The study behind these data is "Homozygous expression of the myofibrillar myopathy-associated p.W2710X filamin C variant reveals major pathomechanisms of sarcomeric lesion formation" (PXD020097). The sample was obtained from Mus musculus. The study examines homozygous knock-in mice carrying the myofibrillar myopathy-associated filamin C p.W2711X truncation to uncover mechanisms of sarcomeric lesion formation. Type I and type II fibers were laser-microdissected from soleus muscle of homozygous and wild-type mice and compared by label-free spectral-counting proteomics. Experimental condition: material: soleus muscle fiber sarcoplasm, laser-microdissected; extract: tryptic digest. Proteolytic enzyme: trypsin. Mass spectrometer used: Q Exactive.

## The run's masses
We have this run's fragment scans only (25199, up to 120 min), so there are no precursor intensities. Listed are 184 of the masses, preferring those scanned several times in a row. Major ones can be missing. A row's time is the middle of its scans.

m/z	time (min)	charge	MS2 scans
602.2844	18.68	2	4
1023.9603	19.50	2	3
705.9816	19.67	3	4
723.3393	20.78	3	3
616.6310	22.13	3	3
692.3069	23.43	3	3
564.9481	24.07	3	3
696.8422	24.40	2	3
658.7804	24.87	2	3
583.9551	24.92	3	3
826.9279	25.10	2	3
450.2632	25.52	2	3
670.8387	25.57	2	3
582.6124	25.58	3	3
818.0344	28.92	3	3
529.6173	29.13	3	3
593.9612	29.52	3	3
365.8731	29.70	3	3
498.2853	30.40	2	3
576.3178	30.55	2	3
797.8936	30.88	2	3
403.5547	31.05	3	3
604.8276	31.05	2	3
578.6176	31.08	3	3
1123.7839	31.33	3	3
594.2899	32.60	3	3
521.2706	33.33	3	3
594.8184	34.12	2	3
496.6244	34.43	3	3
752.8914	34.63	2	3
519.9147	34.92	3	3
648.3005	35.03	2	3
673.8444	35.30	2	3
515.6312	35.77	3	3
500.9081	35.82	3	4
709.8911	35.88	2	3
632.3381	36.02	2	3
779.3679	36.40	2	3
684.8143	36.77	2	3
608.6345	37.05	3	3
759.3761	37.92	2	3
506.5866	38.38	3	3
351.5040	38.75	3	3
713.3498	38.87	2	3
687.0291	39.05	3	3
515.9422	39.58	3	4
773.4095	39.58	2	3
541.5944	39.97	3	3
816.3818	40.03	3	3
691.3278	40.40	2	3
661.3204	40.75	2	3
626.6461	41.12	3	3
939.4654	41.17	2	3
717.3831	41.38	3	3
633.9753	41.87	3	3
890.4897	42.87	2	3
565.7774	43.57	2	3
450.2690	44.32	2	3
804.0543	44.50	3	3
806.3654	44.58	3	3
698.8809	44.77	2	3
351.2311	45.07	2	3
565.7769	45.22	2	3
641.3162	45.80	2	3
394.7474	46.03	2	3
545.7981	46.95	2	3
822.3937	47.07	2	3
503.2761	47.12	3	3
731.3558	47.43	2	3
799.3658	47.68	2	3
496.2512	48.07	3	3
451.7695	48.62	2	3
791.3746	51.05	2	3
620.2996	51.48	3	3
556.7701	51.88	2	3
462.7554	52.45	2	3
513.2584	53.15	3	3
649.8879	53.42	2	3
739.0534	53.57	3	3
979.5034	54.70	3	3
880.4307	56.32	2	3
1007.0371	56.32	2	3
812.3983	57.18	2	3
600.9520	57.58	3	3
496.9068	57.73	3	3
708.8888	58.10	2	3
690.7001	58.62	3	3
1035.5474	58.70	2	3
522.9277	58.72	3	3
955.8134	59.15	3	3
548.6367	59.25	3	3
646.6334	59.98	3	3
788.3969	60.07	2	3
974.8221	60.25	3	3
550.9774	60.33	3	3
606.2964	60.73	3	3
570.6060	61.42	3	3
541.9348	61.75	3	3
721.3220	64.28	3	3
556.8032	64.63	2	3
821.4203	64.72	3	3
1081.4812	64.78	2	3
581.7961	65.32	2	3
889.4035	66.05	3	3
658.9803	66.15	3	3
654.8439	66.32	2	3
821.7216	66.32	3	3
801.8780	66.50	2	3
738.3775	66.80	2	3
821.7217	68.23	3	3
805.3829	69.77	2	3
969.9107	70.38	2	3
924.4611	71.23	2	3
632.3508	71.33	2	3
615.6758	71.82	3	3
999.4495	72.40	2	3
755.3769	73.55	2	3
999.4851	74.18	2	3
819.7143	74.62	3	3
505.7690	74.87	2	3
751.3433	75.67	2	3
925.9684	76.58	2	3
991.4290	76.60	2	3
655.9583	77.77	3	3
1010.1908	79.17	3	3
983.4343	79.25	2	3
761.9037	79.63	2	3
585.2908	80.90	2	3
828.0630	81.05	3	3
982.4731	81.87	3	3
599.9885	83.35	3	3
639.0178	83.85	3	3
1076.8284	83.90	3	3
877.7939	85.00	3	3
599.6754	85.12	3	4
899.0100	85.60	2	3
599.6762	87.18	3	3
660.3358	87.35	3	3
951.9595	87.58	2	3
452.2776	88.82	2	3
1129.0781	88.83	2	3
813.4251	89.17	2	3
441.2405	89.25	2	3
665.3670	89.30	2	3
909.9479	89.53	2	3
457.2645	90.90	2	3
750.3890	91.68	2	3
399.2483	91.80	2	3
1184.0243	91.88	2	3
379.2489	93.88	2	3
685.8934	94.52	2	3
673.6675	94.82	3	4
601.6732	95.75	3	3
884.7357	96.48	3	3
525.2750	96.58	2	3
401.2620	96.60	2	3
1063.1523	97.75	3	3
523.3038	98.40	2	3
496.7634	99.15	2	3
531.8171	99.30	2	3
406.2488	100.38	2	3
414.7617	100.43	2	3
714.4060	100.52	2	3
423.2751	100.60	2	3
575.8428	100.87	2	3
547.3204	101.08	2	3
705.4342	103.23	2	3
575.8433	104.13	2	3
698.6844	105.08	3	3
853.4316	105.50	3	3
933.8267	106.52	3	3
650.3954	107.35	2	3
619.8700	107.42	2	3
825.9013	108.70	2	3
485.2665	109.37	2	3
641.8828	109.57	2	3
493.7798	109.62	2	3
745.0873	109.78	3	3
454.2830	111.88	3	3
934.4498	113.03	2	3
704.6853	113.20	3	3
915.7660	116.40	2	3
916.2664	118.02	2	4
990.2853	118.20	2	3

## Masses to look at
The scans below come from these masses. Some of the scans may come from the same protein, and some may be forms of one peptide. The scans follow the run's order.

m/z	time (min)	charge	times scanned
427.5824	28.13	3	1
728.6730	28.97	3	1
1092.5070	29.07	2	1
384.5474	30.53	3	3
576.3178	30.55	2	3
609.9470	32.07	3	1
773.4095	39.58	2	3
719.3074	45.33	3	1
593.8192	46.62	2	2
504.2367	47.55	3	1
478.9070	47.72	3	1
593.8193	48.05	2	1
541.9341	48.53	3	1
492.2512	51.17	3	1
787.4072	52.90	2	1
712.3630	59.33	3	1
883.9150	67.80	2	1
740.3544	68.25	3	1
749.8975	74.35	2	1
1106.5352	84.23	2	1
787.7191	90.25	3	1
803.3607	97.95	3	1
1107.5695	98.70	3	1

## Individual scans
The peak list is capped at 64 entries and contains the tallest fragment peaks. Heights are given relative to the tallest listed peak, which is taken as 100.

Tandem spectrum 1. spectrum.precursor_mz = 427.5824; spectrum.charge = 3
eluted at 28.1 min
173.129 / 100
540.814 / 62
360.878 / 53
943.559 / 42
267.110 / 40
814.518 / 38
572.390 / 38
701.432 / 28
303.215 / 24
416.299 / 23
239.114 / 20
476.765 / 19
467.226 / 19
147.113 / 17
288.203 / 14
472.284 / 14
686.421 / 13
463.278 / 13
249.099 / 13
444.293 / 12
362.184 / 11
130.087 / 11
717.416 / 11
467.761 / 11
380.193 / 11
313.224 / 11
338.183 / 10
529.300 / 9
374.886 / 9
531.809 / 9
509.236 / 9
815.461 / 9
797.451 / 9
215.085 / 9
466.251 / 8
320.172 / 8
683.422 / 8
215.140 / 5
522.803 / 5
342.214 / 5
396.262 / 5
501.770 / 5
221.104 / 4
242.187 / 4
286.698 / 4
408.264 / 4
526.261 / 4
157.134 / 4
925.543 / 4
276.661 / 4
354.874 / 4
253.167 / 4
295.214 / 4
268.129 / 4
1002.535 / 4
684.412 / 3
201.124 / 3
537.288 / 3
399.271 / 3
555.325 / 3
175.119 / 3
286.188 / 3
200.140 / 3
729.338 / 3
Best match: SIHELEK[+27.9949]IRK
Estimated confidence: 90%
Protein: Myosin-7 (Myh7, Q91Z83)
Peak annotations:
130.087: y1-NH3
147.113: y1
173.129: a2
200.140: y3-NH3 2+
201.124: b2
239.114: int. HE-CO
249.099: int. HE-H2O
267.110: int. HE
286.188: y2-NH3
286.698: y4 2+
303.215: y2
320.172: b3-H2O
338.183: b3
342.214: y5-H2O 2+
360.878: y8 3+
362.184: int. IHE-H2O
380.193: int. IHE
399.271: y3-NH3
416.299: y3
463.278: y7-H2O 2+
467.226: b4
472.284: y7 2+
509.236: int. HELE
531.809: y8-H2O 2+
540.814: y8 2+
555.325: int. EK[+27.9949]IR
572.390: y4
683.422: y5-H2O
684.412: y5-NH3
701.432: y5
814.518: y6
925.543: y7-H2O
943.559: y7

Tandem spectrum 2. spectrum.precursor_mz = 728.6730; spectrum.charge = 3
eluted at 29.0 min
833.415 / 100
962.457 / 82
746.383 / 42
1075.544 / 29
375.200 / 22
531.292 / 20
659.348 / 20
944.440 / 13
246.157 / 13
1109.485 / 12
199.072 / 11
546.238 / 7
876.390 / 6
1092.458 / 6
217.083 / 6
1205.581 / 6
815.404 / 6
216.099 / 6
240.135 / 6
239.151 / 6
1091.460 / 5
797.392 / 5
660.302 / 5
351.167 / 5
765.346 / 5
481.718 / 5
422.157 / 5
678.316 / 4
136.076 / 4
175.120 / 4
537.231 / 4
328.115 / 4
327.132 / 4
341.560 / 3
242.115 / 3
Best match: QKYEESQSELESSQK[+27.9949]EAR
Estimated confidence: 90%
Protein: Myosin-7 (Myh7, Q91Z83) (or a close relative)
Peak annotations:
136.076: Y immonium
175.120: y1
199.072: int. ES-H2O
216.099: int. SQ
217.083: int. ES
239.151: b2-H2O
240.135: b2-NH3
246.157: y2
375.200: y3
422.157: int. YEE
481.718: b8-H2O 2+
531.292: y4
546.238: b9-H2O 2+
659.348: y5
660.302: b5-H2O
678.316: b5
746.383: y6
765.346: b6
815.404: y7-H2O
833.415: y7
944.440: y8-H2O
962.457: y8
1075.544: y9
1091.460: b9-H2O
1092.458: b9-NH3
1109.485: b9

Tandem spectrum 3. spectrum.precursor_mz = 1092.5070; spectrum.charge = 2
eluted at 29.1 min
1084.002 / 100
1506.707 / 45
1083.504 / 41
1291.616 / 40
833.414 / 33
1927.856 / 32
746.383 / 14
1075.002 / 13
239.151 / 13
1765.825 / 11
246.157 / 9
Best match: QKYEESQSELESSQK[+27.9949]EAR
Estimated confidence: 35%
Protein: Myosin-7 (Myh7, Q91Z83) (or a close relative), if the peptide is right
Peak annotations:
239.151: b2-H2O
246.157: y2
746.383: y6
833.414: y7
1083.504: precursor-H2O 2+
1084.002: precursor-NH3 2+
1291.616: y11
1506.707: y13
1927.856: y16

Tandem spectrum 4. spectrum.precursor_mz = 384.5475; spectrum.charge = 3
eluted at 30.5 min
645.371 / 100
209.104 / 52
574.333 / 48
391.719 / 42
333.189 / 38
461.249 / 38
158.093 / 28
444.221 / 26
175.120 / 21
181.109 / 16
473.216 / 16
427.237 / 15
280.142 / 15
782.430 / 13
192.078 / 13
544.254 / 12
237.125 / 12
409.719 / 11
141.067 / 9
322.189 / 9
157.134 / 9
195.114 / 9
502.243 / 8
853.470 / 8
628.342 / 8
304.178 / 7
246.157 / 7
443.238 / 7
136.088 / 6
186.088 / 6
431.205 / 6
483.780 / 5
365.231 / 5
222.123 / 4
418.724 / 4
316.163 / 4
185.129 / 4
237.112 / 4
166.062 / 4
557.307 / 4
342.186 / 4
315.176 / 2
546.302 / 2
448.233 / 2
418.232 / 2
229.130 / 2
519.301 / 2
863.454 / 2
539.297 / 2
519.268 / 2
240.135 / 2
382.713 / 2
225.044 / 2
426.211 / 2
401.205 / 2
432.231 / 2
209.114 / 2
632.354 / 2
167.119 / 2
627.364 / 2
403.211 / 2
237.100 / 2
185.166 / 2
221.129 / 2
Best match: NALAHALQSAR
Estimated confidence: 99%
Protein: Myosin-7 (Myh7, Q91Z83) (or a close relative)
Peak annotations:
157.134: int. AL-CO
158.093: a2
175.120: y1
181.109: int. AH-CO
185.129: int. AL
186.088: b2
209.104: int. AH
222.123: y4-H2O 2+
229.130: y2-NH3
246.157: y2
280.142: int. AHA
315.176: y3-H2O
316.163: y3-NH3
322.189: int. LAH
333.189: y3
382.713: y7-H2O 2+
391.719: y7 2+
418.232: y8-H2O 2+
418.724: y8-NH3 2+
427.237: y8 2+
443.238: y4-H2O
444.221: y4-NH3
461.249: y4
483.780: y9 2+
519.301: y10 2+
557.307: y5-NH3
574.333: y5
627.364: y6-H2O
628.342: y6-NH3
645.371: y6
782.430: y7
853.470: y8

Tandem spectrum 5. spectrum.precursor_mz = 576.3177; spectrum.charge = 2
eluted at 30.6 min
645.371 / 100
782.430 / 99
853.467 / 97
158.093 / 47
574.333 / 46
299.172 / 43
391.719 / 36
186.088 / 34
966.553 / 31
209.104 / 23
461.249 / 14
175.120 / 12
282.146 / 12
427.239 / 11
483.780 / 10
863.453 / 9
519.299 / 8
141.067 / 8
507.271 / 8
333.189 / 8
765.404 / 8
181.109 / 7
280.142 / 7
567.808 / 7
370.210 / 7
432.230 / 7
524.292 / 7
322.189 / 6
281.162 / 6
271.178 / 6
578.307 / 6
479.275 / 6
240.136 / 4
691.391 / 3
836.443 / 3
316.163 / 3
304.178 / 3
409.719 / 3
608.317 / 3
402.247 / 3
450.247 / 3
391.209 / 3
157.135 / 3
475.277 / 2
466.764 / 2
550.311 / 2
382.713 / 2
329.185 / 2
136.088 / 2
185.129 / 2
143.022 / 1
Same neutral mass as scan 4, in a different charge state and at about the same time. The peaks in common include that scan's y5, y6, y7, y7 2+, y8, y8 2+, y9 2+ and y10 2+.
Best match: NALAHALQSAR
Estimated confidence: 99%
Protein: Myosin-7 (Myh7, Q91Z83) (or a close relative)
Peak annotations:
157.135: int. AL-CO
158.093: a2
175.120: y1
181.109: int. AH-CO
185.129: int. AL
186.088: b2
209.104: int. AH
271.178: a3
280.142: int. AHA
281.162: b3-H2O
282.146: b3-NH3
299.172: b3
316.163: y3-NH3
322.189: int. LAH
329.185: int. LQS
333.189: y3
370.210: b4
382.713: y7-H2O 2+
391.719: y7 2+
427.239: y8 2+
450.247: int. HALQ
461.249: y4
479.275: a5
483.780: y9 2+
507.271: b5
519.299: y10 2+
550.311: a6
567.808: precursor-NH3 2+
574.333: y5
578.307: b6
645.371: y6
691.391: b7
765.404: y7-NH3
782.430: y7
836.443: y8-NH3
853.467: y8
966.553: y9

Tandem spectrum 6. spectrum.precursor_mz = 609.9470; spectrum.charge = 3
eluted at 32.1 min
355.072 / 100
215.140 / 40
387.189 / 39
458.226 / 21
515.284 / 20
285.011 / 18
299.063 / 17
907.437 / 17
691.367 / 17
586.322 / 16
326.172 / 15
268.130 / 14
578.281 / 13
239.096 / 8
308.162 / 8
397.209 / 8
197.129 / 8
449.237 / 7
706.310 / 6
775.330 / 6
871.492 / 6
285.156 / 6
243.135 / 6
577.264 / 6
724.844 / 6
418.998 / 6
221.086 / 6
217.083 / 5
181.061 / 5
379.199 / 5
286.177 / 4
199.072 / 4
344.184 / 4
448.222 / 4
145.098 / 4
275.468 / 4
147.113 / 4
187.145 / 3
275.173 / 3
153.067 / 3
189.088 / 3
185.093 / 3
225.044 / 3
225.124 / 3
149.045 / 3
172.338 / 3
Best match: [+27.9949]-QKYEESQSELESSQK
Estimated confidence: 60%
Other candidates: QK[+27.9949]YEESQSELESSQK [30%]
The site of the modification is ambiguous.
Protein: Myosin-7 (Myh7, Q91Z83) (or a close relative)
Peak annotations (top candidate):
147.113: y1
225.124: y4 2+
268.130: b2-NH3
275.173: y2
285.156: b2
448.222: b3
449.237: y4
458.226: int. QSEL
577.264: b4
578.281: y5
691.367: y6
706.310: b5
775.330: b6-H2O
907.437: y8

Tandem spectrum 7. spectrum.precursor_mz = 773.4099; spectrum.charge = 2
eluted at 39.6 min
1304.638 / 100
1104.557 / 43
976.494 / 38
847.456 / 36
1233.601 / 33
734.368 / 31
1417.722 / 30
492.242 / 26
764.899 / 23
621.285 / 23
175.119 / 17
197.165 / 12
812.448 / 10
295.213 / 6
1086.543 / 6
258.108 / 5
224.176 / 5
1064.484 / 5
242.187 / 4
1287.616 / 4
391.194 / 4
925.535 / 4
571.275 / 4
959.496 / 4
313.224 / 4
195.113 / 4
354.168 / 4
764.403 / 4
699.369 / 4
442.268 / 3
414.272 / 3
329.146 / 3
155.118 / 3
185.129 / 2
Best match: KLAEQELIETSER
Estimated confidence: 99%
Protein: Myosin-7 (Myh7, Q91Z83) (or a close relative)
Peak annotations:
175.119: y1
185.129: int. LA
224.176: b2-H2O
242.187: b2
258.108: int. EQ
295.213: b3-H2O
313.224: b3
329.146: int. AEQ
391.194: y3
414.272: a4
442.268: b4
492.242: y4
621.285: y5
699.369: b6
734.368: y6
764.403: precursor-H2O 2+
764.899: precursor-NH3 2+
812.448: b7
847.456: y7
925.535: b8
976.494: y8
1086.543: y9-H2O
1104.557: y9
1233.601: y10
1287.616: y11-NH3
1304.638: y11
1417.722: y12

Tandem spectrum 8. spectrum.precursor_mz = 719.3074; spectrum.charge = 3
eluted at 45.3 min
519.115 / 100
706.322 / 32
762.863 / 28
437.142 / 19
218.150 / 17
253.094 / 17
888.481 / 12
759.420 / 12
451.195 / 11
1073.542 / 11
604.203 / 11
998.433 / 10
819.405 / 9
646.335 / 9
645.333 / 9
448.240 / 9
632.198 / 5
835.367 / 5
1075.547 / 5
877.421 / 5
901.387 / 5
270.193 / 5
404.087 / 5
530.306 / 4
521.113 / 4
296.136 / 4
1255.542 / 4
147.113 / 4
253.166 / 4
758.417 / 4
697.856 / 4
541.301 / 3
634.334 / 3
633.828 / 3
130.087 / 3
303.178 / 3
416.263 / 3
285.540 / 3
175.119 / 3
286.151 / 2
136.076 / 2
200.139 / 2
Best match: HDC[+47.9847]DLLREQYEEETEAK
Estimated confidence: 90%
Protein: Myosin-7 (Myh7, Q91Z83)
Peak annotations:
130.087: y1-NH3
136.076: Y immonium
147.113: y1
200.139: y2-H2O
218.150: y2
253.094: b2
270.193: int. LR
286.151: int. RE
404.087: b3
448.240: y4
451.195: b7 2+
519.115: b4
604.203: a5
632.198: b5
706.322: y6
762.863: y12 2+
819.405: y13 2+
835.367: y7
901.387: b7
998.433: y8
1255.542: y10

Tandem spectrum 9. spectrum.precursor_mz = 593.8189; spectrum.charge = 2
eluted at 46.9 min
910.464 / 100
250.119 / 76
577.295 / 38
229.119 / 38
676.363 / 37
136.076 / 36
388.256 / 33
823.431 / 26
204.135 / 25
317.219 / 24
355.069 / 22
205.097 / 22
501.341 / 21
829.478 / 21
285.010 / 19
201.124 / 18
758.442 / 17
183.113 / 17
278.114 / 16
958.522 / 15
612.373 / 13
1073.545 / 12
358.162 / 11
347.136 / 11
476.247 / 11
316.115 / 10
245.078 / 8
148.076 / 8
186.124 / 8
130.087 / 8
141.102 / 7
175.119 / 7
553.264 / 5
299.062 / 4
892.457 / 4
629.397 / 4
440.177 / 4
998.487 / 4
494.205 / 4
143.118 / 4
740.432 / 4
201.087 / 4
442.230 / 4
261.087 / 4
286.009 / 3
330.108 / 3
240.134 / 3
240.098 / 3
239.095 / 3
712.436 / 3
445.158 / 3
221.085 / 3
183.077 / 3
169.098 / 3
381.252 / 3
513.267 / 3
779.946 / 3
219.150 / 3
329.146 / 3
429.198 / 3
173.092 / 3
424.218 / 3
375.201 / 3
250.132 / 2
Best match: unidentified

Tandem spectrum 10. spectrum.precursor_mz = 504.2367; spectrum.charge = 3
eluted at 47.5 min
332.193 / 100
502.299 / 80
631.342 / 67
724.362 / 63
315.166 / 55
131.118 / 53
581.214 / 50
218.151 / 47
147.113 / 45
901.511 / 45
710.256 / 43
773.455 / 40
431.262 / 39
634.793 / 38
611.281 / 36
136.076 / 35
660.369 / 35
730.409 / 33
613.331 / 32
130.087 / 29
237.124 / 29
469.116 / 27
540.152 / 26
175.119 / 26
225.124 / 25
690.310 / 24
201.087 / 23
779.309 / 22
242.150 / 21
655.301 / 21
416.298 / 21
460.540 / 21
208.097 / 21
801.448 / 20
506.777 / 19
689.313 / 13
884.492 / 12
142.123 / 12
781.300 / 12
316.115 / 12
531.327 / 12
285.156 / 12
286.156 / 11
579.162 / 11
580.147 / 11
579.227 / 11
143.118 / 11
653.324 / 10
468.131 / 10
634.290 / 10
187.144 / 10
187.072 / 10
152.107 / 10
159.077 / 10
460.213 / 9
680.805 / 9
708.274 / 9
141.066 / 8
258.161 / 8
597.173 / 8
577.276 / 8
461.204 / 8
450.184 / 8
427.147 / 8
Best match: LQDAEEAVEAVNAK with an aluminium ion in place of three protons (+23.958 Da); the site is not settled
Estimated confidence: 90%
Protein: Myosin-7 (Myh7, Q91Z83) (or a close relative)
Peak annotations:
130.087: y1-NH3
147.113: y1
201.087: int. AE
218.151: y2
225.124: b2-NH3
242.150: b2
285.156: int. AVN
315.166: y3-NH3
332.193: y3
431.262: y4
468.131: int. QD[+23.9581]AE
469.116: int. D[+23.9581]AEE
502.299: y5
581.214: b5
613.331: y6-H2O
631.342: y6
690.310: y13-H2O 2+
710.256: b6
730.409: y7
781.300: b7
801.448: y8

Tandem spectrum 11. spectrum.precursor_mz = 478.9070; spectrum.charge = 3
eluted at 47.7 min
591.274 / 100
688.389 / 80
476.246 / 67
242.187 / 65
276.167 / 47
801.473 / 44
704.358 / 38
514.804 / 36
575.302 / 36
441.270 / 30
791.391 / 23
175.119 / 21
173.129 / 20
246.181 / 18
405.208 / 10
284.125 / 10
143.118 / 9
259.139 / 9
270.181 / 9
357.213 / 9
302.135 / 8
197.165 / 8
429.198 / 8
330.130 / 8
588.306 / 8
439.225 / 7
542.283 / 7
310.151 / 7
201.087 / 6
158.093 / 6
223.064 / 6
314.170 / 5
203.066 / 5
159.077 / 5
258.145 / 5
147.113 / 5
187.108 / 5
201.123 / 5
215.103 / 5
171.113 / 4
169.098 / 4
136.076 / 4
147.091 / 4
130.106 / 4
Best match: VDSLQTSLDAETR
Estimated confidence: 99%
Protein: Myosin-7 (Myh7, Q91Z83) (or a close relative)
Peak annotations:
158.093: y1-NH3
173.129: int. SL-CO
175.119: y1
187.108: a2
201.087: int. AE
201.123: int. SL
203.066: int. DS
215.103: b2
259.139: y2-NH3
276.167: y2
284.125: b3-H2O
302.135: b3
405.208: y3
429.198: int. LDAE
476.246: y4
591.274: y5
704.358: y6
791.391: y7

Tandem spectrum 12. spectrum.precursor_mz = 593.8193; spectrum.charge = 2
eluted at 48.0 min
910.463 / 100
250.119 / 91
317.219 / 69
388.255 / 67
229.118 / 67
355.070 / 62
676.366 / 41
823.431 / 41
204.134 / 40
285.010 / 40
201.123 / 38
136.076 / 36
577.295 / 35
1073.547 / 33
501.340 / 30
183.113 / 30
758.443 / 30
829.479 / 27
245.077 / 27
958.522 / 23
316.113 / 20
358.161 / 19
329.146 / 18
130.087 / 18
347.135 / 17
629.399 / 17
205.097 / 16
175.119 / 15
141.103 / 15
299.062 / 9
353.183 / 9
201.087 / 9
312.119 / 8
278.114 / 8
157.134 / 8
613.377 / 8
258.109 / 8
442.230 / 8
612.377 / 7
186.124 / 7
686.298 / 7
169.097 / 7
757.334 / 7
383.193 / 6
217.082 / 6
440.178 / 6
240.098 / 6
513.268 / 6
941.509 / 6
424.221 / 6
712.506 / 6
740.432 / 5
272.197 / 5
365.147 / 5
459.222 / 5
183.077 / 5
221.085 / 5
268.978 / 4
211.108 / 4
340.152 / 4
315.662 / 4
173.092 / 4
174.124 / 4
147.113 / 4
Best match: no confident match

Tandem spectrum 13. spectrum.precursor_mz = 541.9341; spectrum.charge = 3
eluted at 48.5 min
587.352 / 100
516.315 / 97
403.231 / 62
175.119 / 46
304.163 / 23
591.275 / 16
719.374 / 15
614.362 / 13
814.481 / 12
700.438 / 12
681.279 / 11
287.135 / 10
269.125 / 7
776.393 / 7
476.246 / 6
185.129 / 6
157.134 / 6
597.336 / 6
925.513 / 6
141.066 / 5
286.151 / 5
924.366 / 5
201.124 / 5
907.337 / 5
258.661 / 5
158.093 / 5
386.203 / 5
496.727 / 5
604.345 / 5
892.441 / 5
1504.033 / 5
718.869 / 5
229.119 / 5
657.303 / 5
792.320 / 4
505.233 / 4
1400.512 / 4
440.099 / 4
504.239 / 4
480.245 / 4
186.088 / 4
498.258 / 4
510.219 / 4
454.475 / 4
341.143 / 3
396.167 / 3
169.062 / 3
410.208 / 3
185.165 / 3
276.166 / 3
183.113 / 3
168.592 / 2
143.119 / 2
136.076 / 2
Best match: ANDDLKENIAIVER + an aluminium ion in place of three protons (+23.958 Da) (site open)
Estimated confidence: 90%
Protein: Myosin-7 (Myh7, Q91Z83) (or a close relative)
Peak annotations:
157.134: int. IA-CO
158.093: a2
169.062: b2-NH3
175.119: y1
185.129: int. IA
186.088: b2
201.124: int. DL-CO
229.119: int. DL
258.661: y4 2+
286.151: y2-H2O
287.135: y2-NH3
304.163: y2
341.143: b6 2+
386.203: y3-NH3
403.231: y3
440.099: b4
480.245: y12 3+
510.219: b9-H2O 2+
516.315: y4
587.352: y5
681.279: b6
700.438: y6
792.320: b7-H2O
814.481: y7
907.337: b8-NH3
924.366: b8
925.513: y8-H2O

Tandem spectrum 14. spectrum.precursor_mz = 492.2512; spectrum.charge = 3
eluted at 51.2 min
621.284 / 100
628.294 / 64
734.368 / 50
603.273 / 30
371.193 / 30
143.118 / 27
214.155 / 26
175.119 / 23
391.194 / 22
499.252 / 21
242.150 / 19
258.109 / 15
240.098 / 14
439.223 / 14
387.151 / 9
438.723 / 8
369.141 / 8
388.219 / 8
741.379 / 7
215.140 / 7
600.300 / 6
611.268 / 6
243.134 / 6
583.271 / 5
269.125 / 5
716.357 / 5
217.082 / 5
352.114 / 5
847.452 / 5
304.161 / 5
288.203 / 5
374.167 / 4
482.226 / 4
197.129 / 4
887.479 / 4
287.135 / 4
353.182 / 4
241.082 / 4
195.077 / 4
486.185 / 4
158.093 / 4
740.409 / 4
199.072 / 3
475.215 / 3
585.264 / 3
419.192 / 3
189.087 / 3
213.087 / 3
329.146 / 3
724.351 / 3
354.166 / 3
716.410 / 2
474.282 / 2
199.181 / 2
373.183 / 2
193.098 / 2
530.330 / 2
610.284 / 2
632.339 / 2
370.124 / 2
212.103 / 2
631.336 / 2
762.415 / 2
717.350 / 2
Compared with scan 7, the neutral mass is about 71.07 Da lighter. Shared peaks include scan 7's y1, y3, y5, y6 and y7. Moved by the same mass: that scan's b3 to 242.150 (b2 here), b4 to 371.193 (b3 here), b6 to 628.294 (b5 here), b7 to 741.379 (b6 here).
Best match: [+57.0215]-LAEQELIETSER
Estimated confidence: 70%
Protein: Myosin-7 (Myh7, Q91Z83) (or a close relative), if the peptide is right
Peak annotations:
143.118: a1
158.093: y1-NH3
175.119: y1
189.087: int. TS
199.072: int. SE-H2O
214.155: a2
215.140: int. EL-CO
217.082: int. SE
240.098: int. EQ-H2O
242.150: b2
243.134: int. EL
258.109: int. EQ
287.135: y2-NH3
304.161: y2
329.146: int. AEQ
353.182: b3-H2O
369.141: int. EQE-H2O
371.193: b3
373.183: y3-H2O
374.167: y3-NH3
387.151: int. EQE
391.194: y3
475.215: y4-NH3
482.226: b4-NH3
499.252: b4
600.300: a5
603.273: y5-H2O
610.284: b5-H2O
611.268: b5-NH3
621.284: y5
628.294: b5
716.357: y6-H2O
724.351: b6-NH3
734.368: y6
741.379: b6
847.452: y7

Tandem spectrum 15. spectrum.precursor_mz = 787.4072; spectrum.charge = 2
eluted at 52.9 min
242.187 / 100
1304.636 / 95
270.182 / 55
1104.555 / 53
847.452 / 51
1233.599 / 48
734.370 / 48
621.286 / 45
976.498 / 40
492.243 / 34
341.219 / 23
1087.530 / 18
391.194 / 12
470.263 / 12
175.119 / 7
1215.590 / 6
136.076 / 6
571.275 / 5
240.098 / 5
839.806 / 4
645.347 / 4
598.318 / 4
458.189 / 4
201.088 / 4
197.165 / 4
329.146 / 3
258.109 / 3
Compared with scan 7, this peptide measures about 27.99 Da heavier. The peaks in common include scan 7's y4, y5, y6, y7, y8, y9, y10 and y11. Shifted by that mass: that scan's b2 to 270.182, b3 to 341.219, b4 to 470.263.
Best match: K[+27.9949]LAEQELIETSER
Estimated confidence: 90%
Protein: Myosin-7 (Myh7, Q91Z83) (or a close relative)
Peak annotations:
175.119: y1
201.088: int. AE
240.098: int. EQ-H2O
242.187: a2
258.109: int. EQ
270.182: b2
329.146: int. AEQ
341.219: b3
391.194: y3
458.189: int. AEQE
470.263: b4
492.243: y4
598.318: b5
621.286: y5
734.370: y6
847.452: y7
976.498: y8
1087.530: y9-NH3
1104.555: y9
1215.590: y10-H2O
1233.599: y10
1304.636: y11

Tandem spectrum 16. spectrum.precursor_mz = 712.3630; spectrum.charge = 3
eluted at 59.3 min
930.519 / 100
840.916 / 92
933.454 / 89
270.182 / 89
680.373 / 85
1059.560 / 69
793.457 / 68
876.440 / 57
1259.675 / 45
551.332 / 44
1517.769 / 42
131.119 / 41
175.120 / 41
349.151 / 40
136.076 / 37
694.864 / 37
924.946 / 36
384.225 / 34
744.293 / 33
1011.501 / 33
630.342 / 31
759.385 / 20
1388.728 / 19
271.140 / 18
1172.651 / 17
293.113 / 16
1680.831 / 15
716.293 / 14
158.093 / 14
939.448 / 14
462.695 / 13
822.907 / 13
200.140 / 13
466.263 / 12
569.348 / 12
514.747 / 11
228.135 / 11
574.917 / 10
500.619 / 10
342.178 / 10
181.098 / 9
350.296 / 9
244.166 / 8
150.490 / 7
Best match: LK[+27.9949]NAYEESLEHLETFKR
Estimated confidence: 90%
Protein: Myosin-7 (Myh7, Q91Z83) (or a close relative)
Peak annotations:
136.076: Y immonium
158.093: y1-NH3
175.120: y1
228.135: b4 2+
270.182: b2
271.140: int. K[+27.9949]N
293.113: int. YE
342.178: int. K[+27.9949]NA
349.151: int. NAY
384.225: b3
551.332: y4
630.342: y10 2+
680.373: y5
694.864: y11 2+
759.385: y12 2+
793.457: y6
840.916: y13 2+
876.440: y14 2+
924.946: y15-NH3 2+
930.519: y7
933.454: y15 2+
1011.501: y16 2+
1059.560: y8
1172.651: y9
1259.675: y10
1388.728: y11
1517.769: y12
1680.831: y13

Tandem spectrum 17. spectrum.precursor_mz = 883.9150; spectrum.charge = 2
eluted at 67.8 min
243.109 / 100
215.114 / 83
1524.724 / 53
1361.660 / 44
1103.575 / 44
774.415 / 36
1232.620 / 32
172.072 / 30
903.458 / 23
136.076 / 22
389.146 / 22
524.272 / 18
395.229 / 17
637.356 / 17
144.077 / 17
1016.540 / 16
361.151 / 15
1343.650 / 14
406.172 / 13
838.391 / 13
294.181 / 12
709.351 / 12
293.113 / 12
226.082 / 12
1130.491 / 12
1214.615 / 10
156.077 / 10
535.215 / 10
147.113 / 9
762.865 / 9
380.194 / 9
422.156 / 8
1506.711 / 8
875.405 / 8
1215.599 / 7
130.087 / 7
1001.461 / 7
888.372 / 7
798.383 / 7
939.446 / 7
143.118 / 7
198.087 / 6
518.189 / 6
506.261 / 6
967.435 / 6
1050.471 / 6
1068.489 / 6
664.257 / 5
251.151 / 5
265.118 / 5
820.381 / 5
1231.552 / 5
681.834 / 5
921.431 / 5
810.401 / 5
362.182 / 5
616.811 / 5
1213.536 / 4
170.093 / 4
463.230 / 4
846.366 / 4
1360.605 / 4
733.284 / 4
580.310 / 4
Best match: [+57.0215]-NAYEESLEHLETFK
Estimated confidence: 80%
Protein: Myosin-7 (Myh7, Q91Z83) (or a close relative), if the peptide is right
Peak annotations:
130.087: y1-NH3
136.076: Y immonium
144.077: a1
147.113: y1
172.072: b1
215.114: a2
226.082: b2-NH3
243.109: b2
251.151: int. HL
265.118: int. YE-CO
293.113: int. YE
294.181: y2
362.182: int. LEH-H2O
380.194: int. LEH
389.146: b3-NH3
395.229: y3
406.172: b3
422.156: int. YEE
506.261: y4-H2O
518.189: b4-NH3
524.272: y4
535.215: b4
616.811: y10 2+
637.356: y5
664.257: b5
733.284: b6-H2O
762.865: y12 2+
774.415: y6
798.383: y13 2+
846.366: b7-H2O
875.405: precursor-NH3 2+
903.458: y7
1016.540: y8
1103.575: y9
1214.615: y10-H2O
1215.599: y10-NH3
1232.620: y10
1343.650: y11-H2O
1361.660: y11
1506.711: y12-H2O
1524.724: y12

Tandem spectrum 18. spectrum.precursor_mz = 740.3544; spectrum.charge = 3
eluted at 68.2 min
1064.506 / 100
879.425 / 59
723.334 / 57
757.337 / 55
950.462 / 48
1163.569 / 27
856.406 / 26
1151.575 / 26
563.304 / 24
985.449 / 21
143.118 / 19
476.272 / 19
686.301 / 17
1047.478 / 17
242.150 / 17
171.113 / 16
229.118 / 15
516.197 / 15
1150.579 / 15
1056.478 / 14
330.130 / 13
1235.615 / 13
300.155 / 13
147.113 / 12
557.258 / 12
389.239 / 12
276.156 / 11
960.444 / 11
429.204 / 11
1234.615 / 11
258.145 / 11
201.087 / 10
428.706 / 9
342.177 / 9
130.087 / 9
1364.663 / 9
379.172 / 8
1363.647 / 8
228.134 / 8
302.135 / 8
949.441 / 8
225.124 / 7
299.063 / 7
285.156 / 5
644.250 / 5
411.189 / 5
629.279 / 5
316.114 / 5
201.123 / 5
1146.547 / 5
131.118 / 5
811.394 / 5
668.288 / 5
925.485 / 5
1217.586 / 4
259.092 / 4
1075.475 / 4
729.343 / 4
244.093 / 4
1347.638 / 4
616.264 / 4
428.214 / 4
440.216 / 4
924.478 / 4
Best match: LQDAEEAVEAVNAK[+27.9949]C[+57.0215]SSLEK
Estimated confidence: 90%
Protein: Myosin-7 (Myh7, Q91Z83) (or a close relative)
Peak annotations:
130.087: y1-NH3
143.118: int. AV-CO
147.113: y1
171.113: int. AV
201.087: int. AE
201.123: int. SL
225.124: b2-NH3
228.134: int. AK[+27.9949]
229.118: int. VE
242.150: b2
244.093: int. QD
258.145: y2-H2O
259.092: int. EE
276.156: y2
285.156: int. AVN
300.155: int. EAV
316.114: int. DAE
330.130: int. AEE
342.177: int. NAK[+27.9949]
389.239: y3
411.189: b4-NH3
428.214: b4
440.216: y7 2+
476.272: y4
557.258: b5
563.304: y5
668.288: b6-H2O
686.301: b6
723.334: y6
729.343: a7
757.337: b7
856.406: b8
879.425: y7
950.462: y8
985.449: b9
1047.478: y9-NH3
1056.478: b10
1064.506: y9
1146.547: y10-NH3
1163.569: y10
1217.586: y11-NH3
1234.615: y11
1235.615: y11 M+1
1363.647: y12

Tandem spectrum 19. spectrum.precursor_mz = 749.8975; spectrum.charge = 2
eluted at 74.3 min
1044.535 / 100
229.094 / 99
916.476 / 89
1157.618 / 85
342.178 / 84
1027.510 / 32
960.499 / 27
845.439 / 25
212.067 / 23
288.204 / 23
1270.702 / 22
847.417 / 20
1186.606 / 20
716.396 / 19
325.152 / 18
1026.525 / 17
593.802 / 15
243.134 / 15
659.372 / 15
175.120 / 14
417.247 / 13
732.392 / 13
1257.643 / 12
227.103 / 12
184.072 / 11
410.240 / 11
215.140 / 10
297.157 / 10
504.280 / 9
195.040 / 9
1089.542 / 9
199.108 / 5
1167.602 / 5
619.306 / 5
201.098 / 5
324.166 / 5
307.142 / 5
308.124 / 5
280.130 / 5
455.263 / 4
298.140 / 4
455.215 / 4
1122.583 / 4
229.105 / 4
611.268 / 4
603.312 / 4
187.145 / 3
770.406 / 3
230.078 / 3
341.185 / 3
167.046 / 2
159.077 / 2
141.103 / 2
Best match: NNLLQAELE[+57.0215]ELR
Estimated confidence: 70%
Protein: Myosin-7 (Myh7, Q91Z83) (or a close relative), if the peptide is right
Peak annotations:
175.120: y1
201.098: a2
212.067: b2-NH3
215.140: int. EL-CO
229.094: b2
243.134: int. EL
288.204: y2
324.166: b3-H2O
325.152: b3-NH3
342.178: b3
417.247: y3
455.263: b4
603.312: y4
716.396: y5
845.439: y6
916.476: y7
1026.525: y8-H2O
1027.510: y8-NH3
1044.535: y8
1157.618: y9
1270.702: y10

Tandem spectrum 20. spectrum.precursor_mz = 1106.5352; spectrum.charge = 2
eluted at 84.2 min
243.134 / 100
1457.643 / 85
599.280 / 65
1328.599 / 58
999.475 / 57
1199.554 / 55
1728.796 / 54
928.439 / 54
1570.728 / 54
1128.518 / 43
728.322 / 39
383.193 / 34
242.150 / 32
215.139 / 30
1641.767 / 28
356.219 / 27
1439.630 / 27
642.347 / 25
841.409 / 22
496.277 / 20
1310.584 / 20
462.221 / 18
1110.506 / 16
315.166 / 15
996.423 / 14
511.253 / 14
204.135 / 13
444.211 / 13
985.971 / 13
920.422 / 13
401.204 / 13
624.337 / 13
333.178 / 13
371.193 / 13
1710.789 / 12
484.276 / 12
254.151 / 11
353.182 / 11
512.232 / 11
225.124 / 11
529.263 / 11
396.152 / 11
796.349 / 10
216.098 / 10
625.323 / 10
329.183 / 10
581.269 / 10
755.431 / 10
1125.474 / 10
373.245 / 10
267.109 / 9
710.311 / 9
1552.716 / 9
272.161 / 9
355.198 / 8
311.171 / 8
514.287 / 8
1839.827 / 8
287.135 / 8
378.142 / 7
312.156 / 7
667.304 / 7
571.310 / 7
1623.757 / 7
Best match: LELQSALEEAEASLEHEEGK
Estimated confidence: 99%
Protein: Myosin-7 (Myh7, Q91Z83) (or a close relative)
Peak annotations:
204.135: y2
215.139: a2
216.098: int. QS
225.124: b2-H2O
242.150: int. LQ
243.134: b2
254.151: int. SAL-H2O
267.109: int. EH
272.161: int. SAL
287.135: int. QSA
311.171: int. LQS-H2O
315.166: y3-H2O
329.183: int. LQS
333.178: y3
353.182: int. ELQ-H2O
356.219: b3
371.193: int. ELQ
378.142: int. EHE-H2O
396.152: int. EHE
401.204: int. SALE
444.211: y4-H2O
462.221: y4
484.276: b4
571.310: b5
581.269: y5-H2O
599.280: y5
624.337: b6-H2O
625.323: b6-NH3
642.347: b6
710.311: y6-H2O
728.322: y6
755.431: b7
841.409: y7
920.422: y17-NH3 2+
928.439: y8
999.475: y9
1110.506: y10-H2O
1128.518: y10
1199.554: y11
1310.584: y12-H2O
1328.599: y12
1439.630: y13-H2O
1457.643: y13
1552.716: y14-H2O
1570.728: y14
1623.757: y15-H2O
1641.767: y15
1710.789: y16-H2O
1728.796: y16
1839.827: y17-NH3

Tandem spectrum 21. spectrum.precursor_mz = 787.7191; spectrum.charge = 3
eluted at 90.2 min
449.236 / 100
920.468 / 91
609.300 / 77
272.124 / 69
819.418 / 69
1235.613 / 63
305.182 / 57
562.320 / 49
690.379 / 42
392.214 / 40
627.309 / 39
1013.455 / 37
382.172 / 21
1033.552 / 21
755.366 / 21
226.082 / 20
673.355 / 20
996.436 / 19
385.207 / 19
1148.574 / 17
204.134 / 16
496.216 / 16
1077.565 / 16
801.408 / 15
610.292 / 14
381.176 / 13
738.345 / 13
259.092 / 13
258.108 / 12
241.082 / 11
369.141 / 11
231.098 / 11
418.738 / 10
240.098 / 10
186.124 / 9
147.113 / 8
Best match: ENK[+27.9949]NLQEEISDLTEQLGSTGK
Estimated confidence: 85%
Protein: Myosin-7 (Myh7, Q91Z83)
Peak annotations:
147.113: y1
186.124: y2-H2O
204.134: y2
226.082: b2-H2O
231.098: int. TE
240.098: int. QE-H2O
241.082: int. EE-H2O
258.108: int. QE
259.092: int. EE
305.182: y3
382.172: b3-H2O
392.214: y4
449.236: y5
496.216: b4-H2O
562.320: y6
609.300: b5-H2O
627.309: b5
673.355: y7-NH3
690.379: y7
738.345: b6-NH3
755.366: b6
801.408: y8-H2O
819.418: y8
920.468: y9
996.436: b8-NH3
1013.455: b8
1033.552: y10
1148.574: y11
1235.613: y12

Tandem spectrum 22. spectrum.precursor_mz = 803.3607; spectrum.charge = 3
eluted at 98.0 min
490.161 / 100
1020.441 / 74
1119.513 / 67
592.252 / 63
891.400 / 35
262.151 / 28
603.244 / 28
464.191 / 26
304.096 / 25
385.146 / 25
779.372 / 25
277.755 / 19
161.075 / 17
Best match: [+57.0215]-MDADLSQLQTEVEEAVQEC[+57.0215]R
Estimated confidence: 40%
Protein: Myosin-7 (Myh7, Q91Z83), if the peptide is right
Peak annotations:
161.075: a1
304.096: b2
464.191: y3
490.161: b4
592.252: y4
603.244: b5
891.400: y7
1020.441: y8
1119.513: y9

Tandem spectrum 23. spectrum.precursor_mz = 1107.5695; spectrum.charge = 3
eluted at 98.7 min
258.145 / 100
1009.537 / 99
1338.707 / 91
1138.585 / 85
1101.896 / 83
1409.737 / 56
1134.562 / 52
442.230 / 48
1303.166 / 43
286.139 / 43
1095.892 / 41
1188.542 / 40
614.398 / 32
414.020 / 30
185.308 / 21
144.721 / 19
Best match: QLEAEKLELQSALEEAEASLEHEEGK[+27.9949]ILR
Estimated confidence: 40%
Protein: Myosin-7 (Myh7, Q91Z83), if the peptide is right
Peak annotations:
258.145: int. EK
442.230: b4
614.398: y5
1009.537: y8
1101.896: precursor-NH3 3+
1138.585: y9
1338.707: y11
1409.737: y12

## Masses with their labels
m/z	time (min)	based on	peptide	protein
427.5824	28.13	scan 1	SIHELEK[+27.9949]IRK	Myh7
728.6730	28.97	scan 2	QKYEESQSELESSQK[+27.9949]EAR	Myh7 (or a close relative)
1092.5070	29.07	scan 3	QKYEESQSELESSQK[+27.9949]EAR (only a guess)	Myh7 (or a close relative), if the peptide is right
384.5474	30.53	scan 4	NALAHALQSAR	Myh7 (or a close relative)
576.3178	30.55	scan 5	NALAHALQSAR	Myh7 (or a close relative)
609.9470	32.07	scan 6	[+27.9949]-QKYEESQSELESSQK (site uncertain)	Myh7 (or a close relative)
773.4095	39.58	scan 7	KLAEQELIETSER	Myh7 (or a close relative)
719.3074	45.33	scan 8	HDC[+47.9847]DLLREQYEEETEAK	Myh7
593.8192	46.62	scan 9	unassigned	-
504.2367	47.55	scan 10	LQDAEEAVEAVNAK plus an aluminium ion in place of three protons (+23.958 Da), site not determined	Myh7 (or a close relative)
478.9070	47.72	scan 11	VDSLQTSLDAETR	Myh7 (or a close relative)
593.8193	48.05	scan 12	unassigned	-
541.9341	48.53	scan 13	ANDDLKENIAIVER with an aluminium ion in place of three protons (+23.958 Da) (unlocalised)	Myh7 (or a close relative)
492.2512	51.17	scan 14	[+57.0215]-LAEQELIETSER (uncertain)	Myh7 (or a close relative), if the peptide is right
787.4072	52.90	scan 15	K[+27.9949]LAEQELIETSER	Myh7 (or a close relative)
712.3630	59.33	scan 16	LK[+27.9949]NAYEESLEHLETFKR	Myh7 (or a close relative)
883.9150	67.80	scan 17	[+57.0215]-NAYEESLEHLETFK (uncertain)	Myh7 (or a close relative), if the peptide is right
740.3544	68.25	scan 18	LQDAEEAVEAVNAK[+27.9949]C[+57.0215]SSLEK	Myh7 (or a close relative)
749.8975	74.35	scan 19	NNLLQAELE[+57.0215]ELR (uncertain)	Myh7 (or a close relative), if the peptide is right
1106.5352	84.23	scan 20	LELQSALEEAEASLEHEEGK	Myh7 (or a close relative)
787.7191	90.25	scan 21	ENK[+27.9949]NLQEEISDLTEQLGSTGK	Myh7
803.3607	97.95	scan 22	[+57.0215]-MDADLSQLQTEVEEAVQEC[+57.0215]R (only a guess)	Myh7, if the peptide is right
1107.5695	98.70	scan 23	QLEAEKLELQSALEEAEASLEHEEGK[+27.9949]ILR (only a guess)	Myh7, if the peptide is right

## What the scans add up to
- Scans 1, 2, 4, 5, 6, 7, 8, 10, 11, 13, 15, 16, 18, 20 and 21: 13 peptides of Myosin-7 (Myh7, Q91Z83). These scans cover residues 1327-1354, 1397-1416, 1458-1475, 1484-1531, 1538-1557, 1594-1606, 1663-1676 and 1700-1712 of its 1935 residues. 10 of the peptides could also come from a close relative. Scans 3, 14, 17, 19, 22 and 23 may belong here too.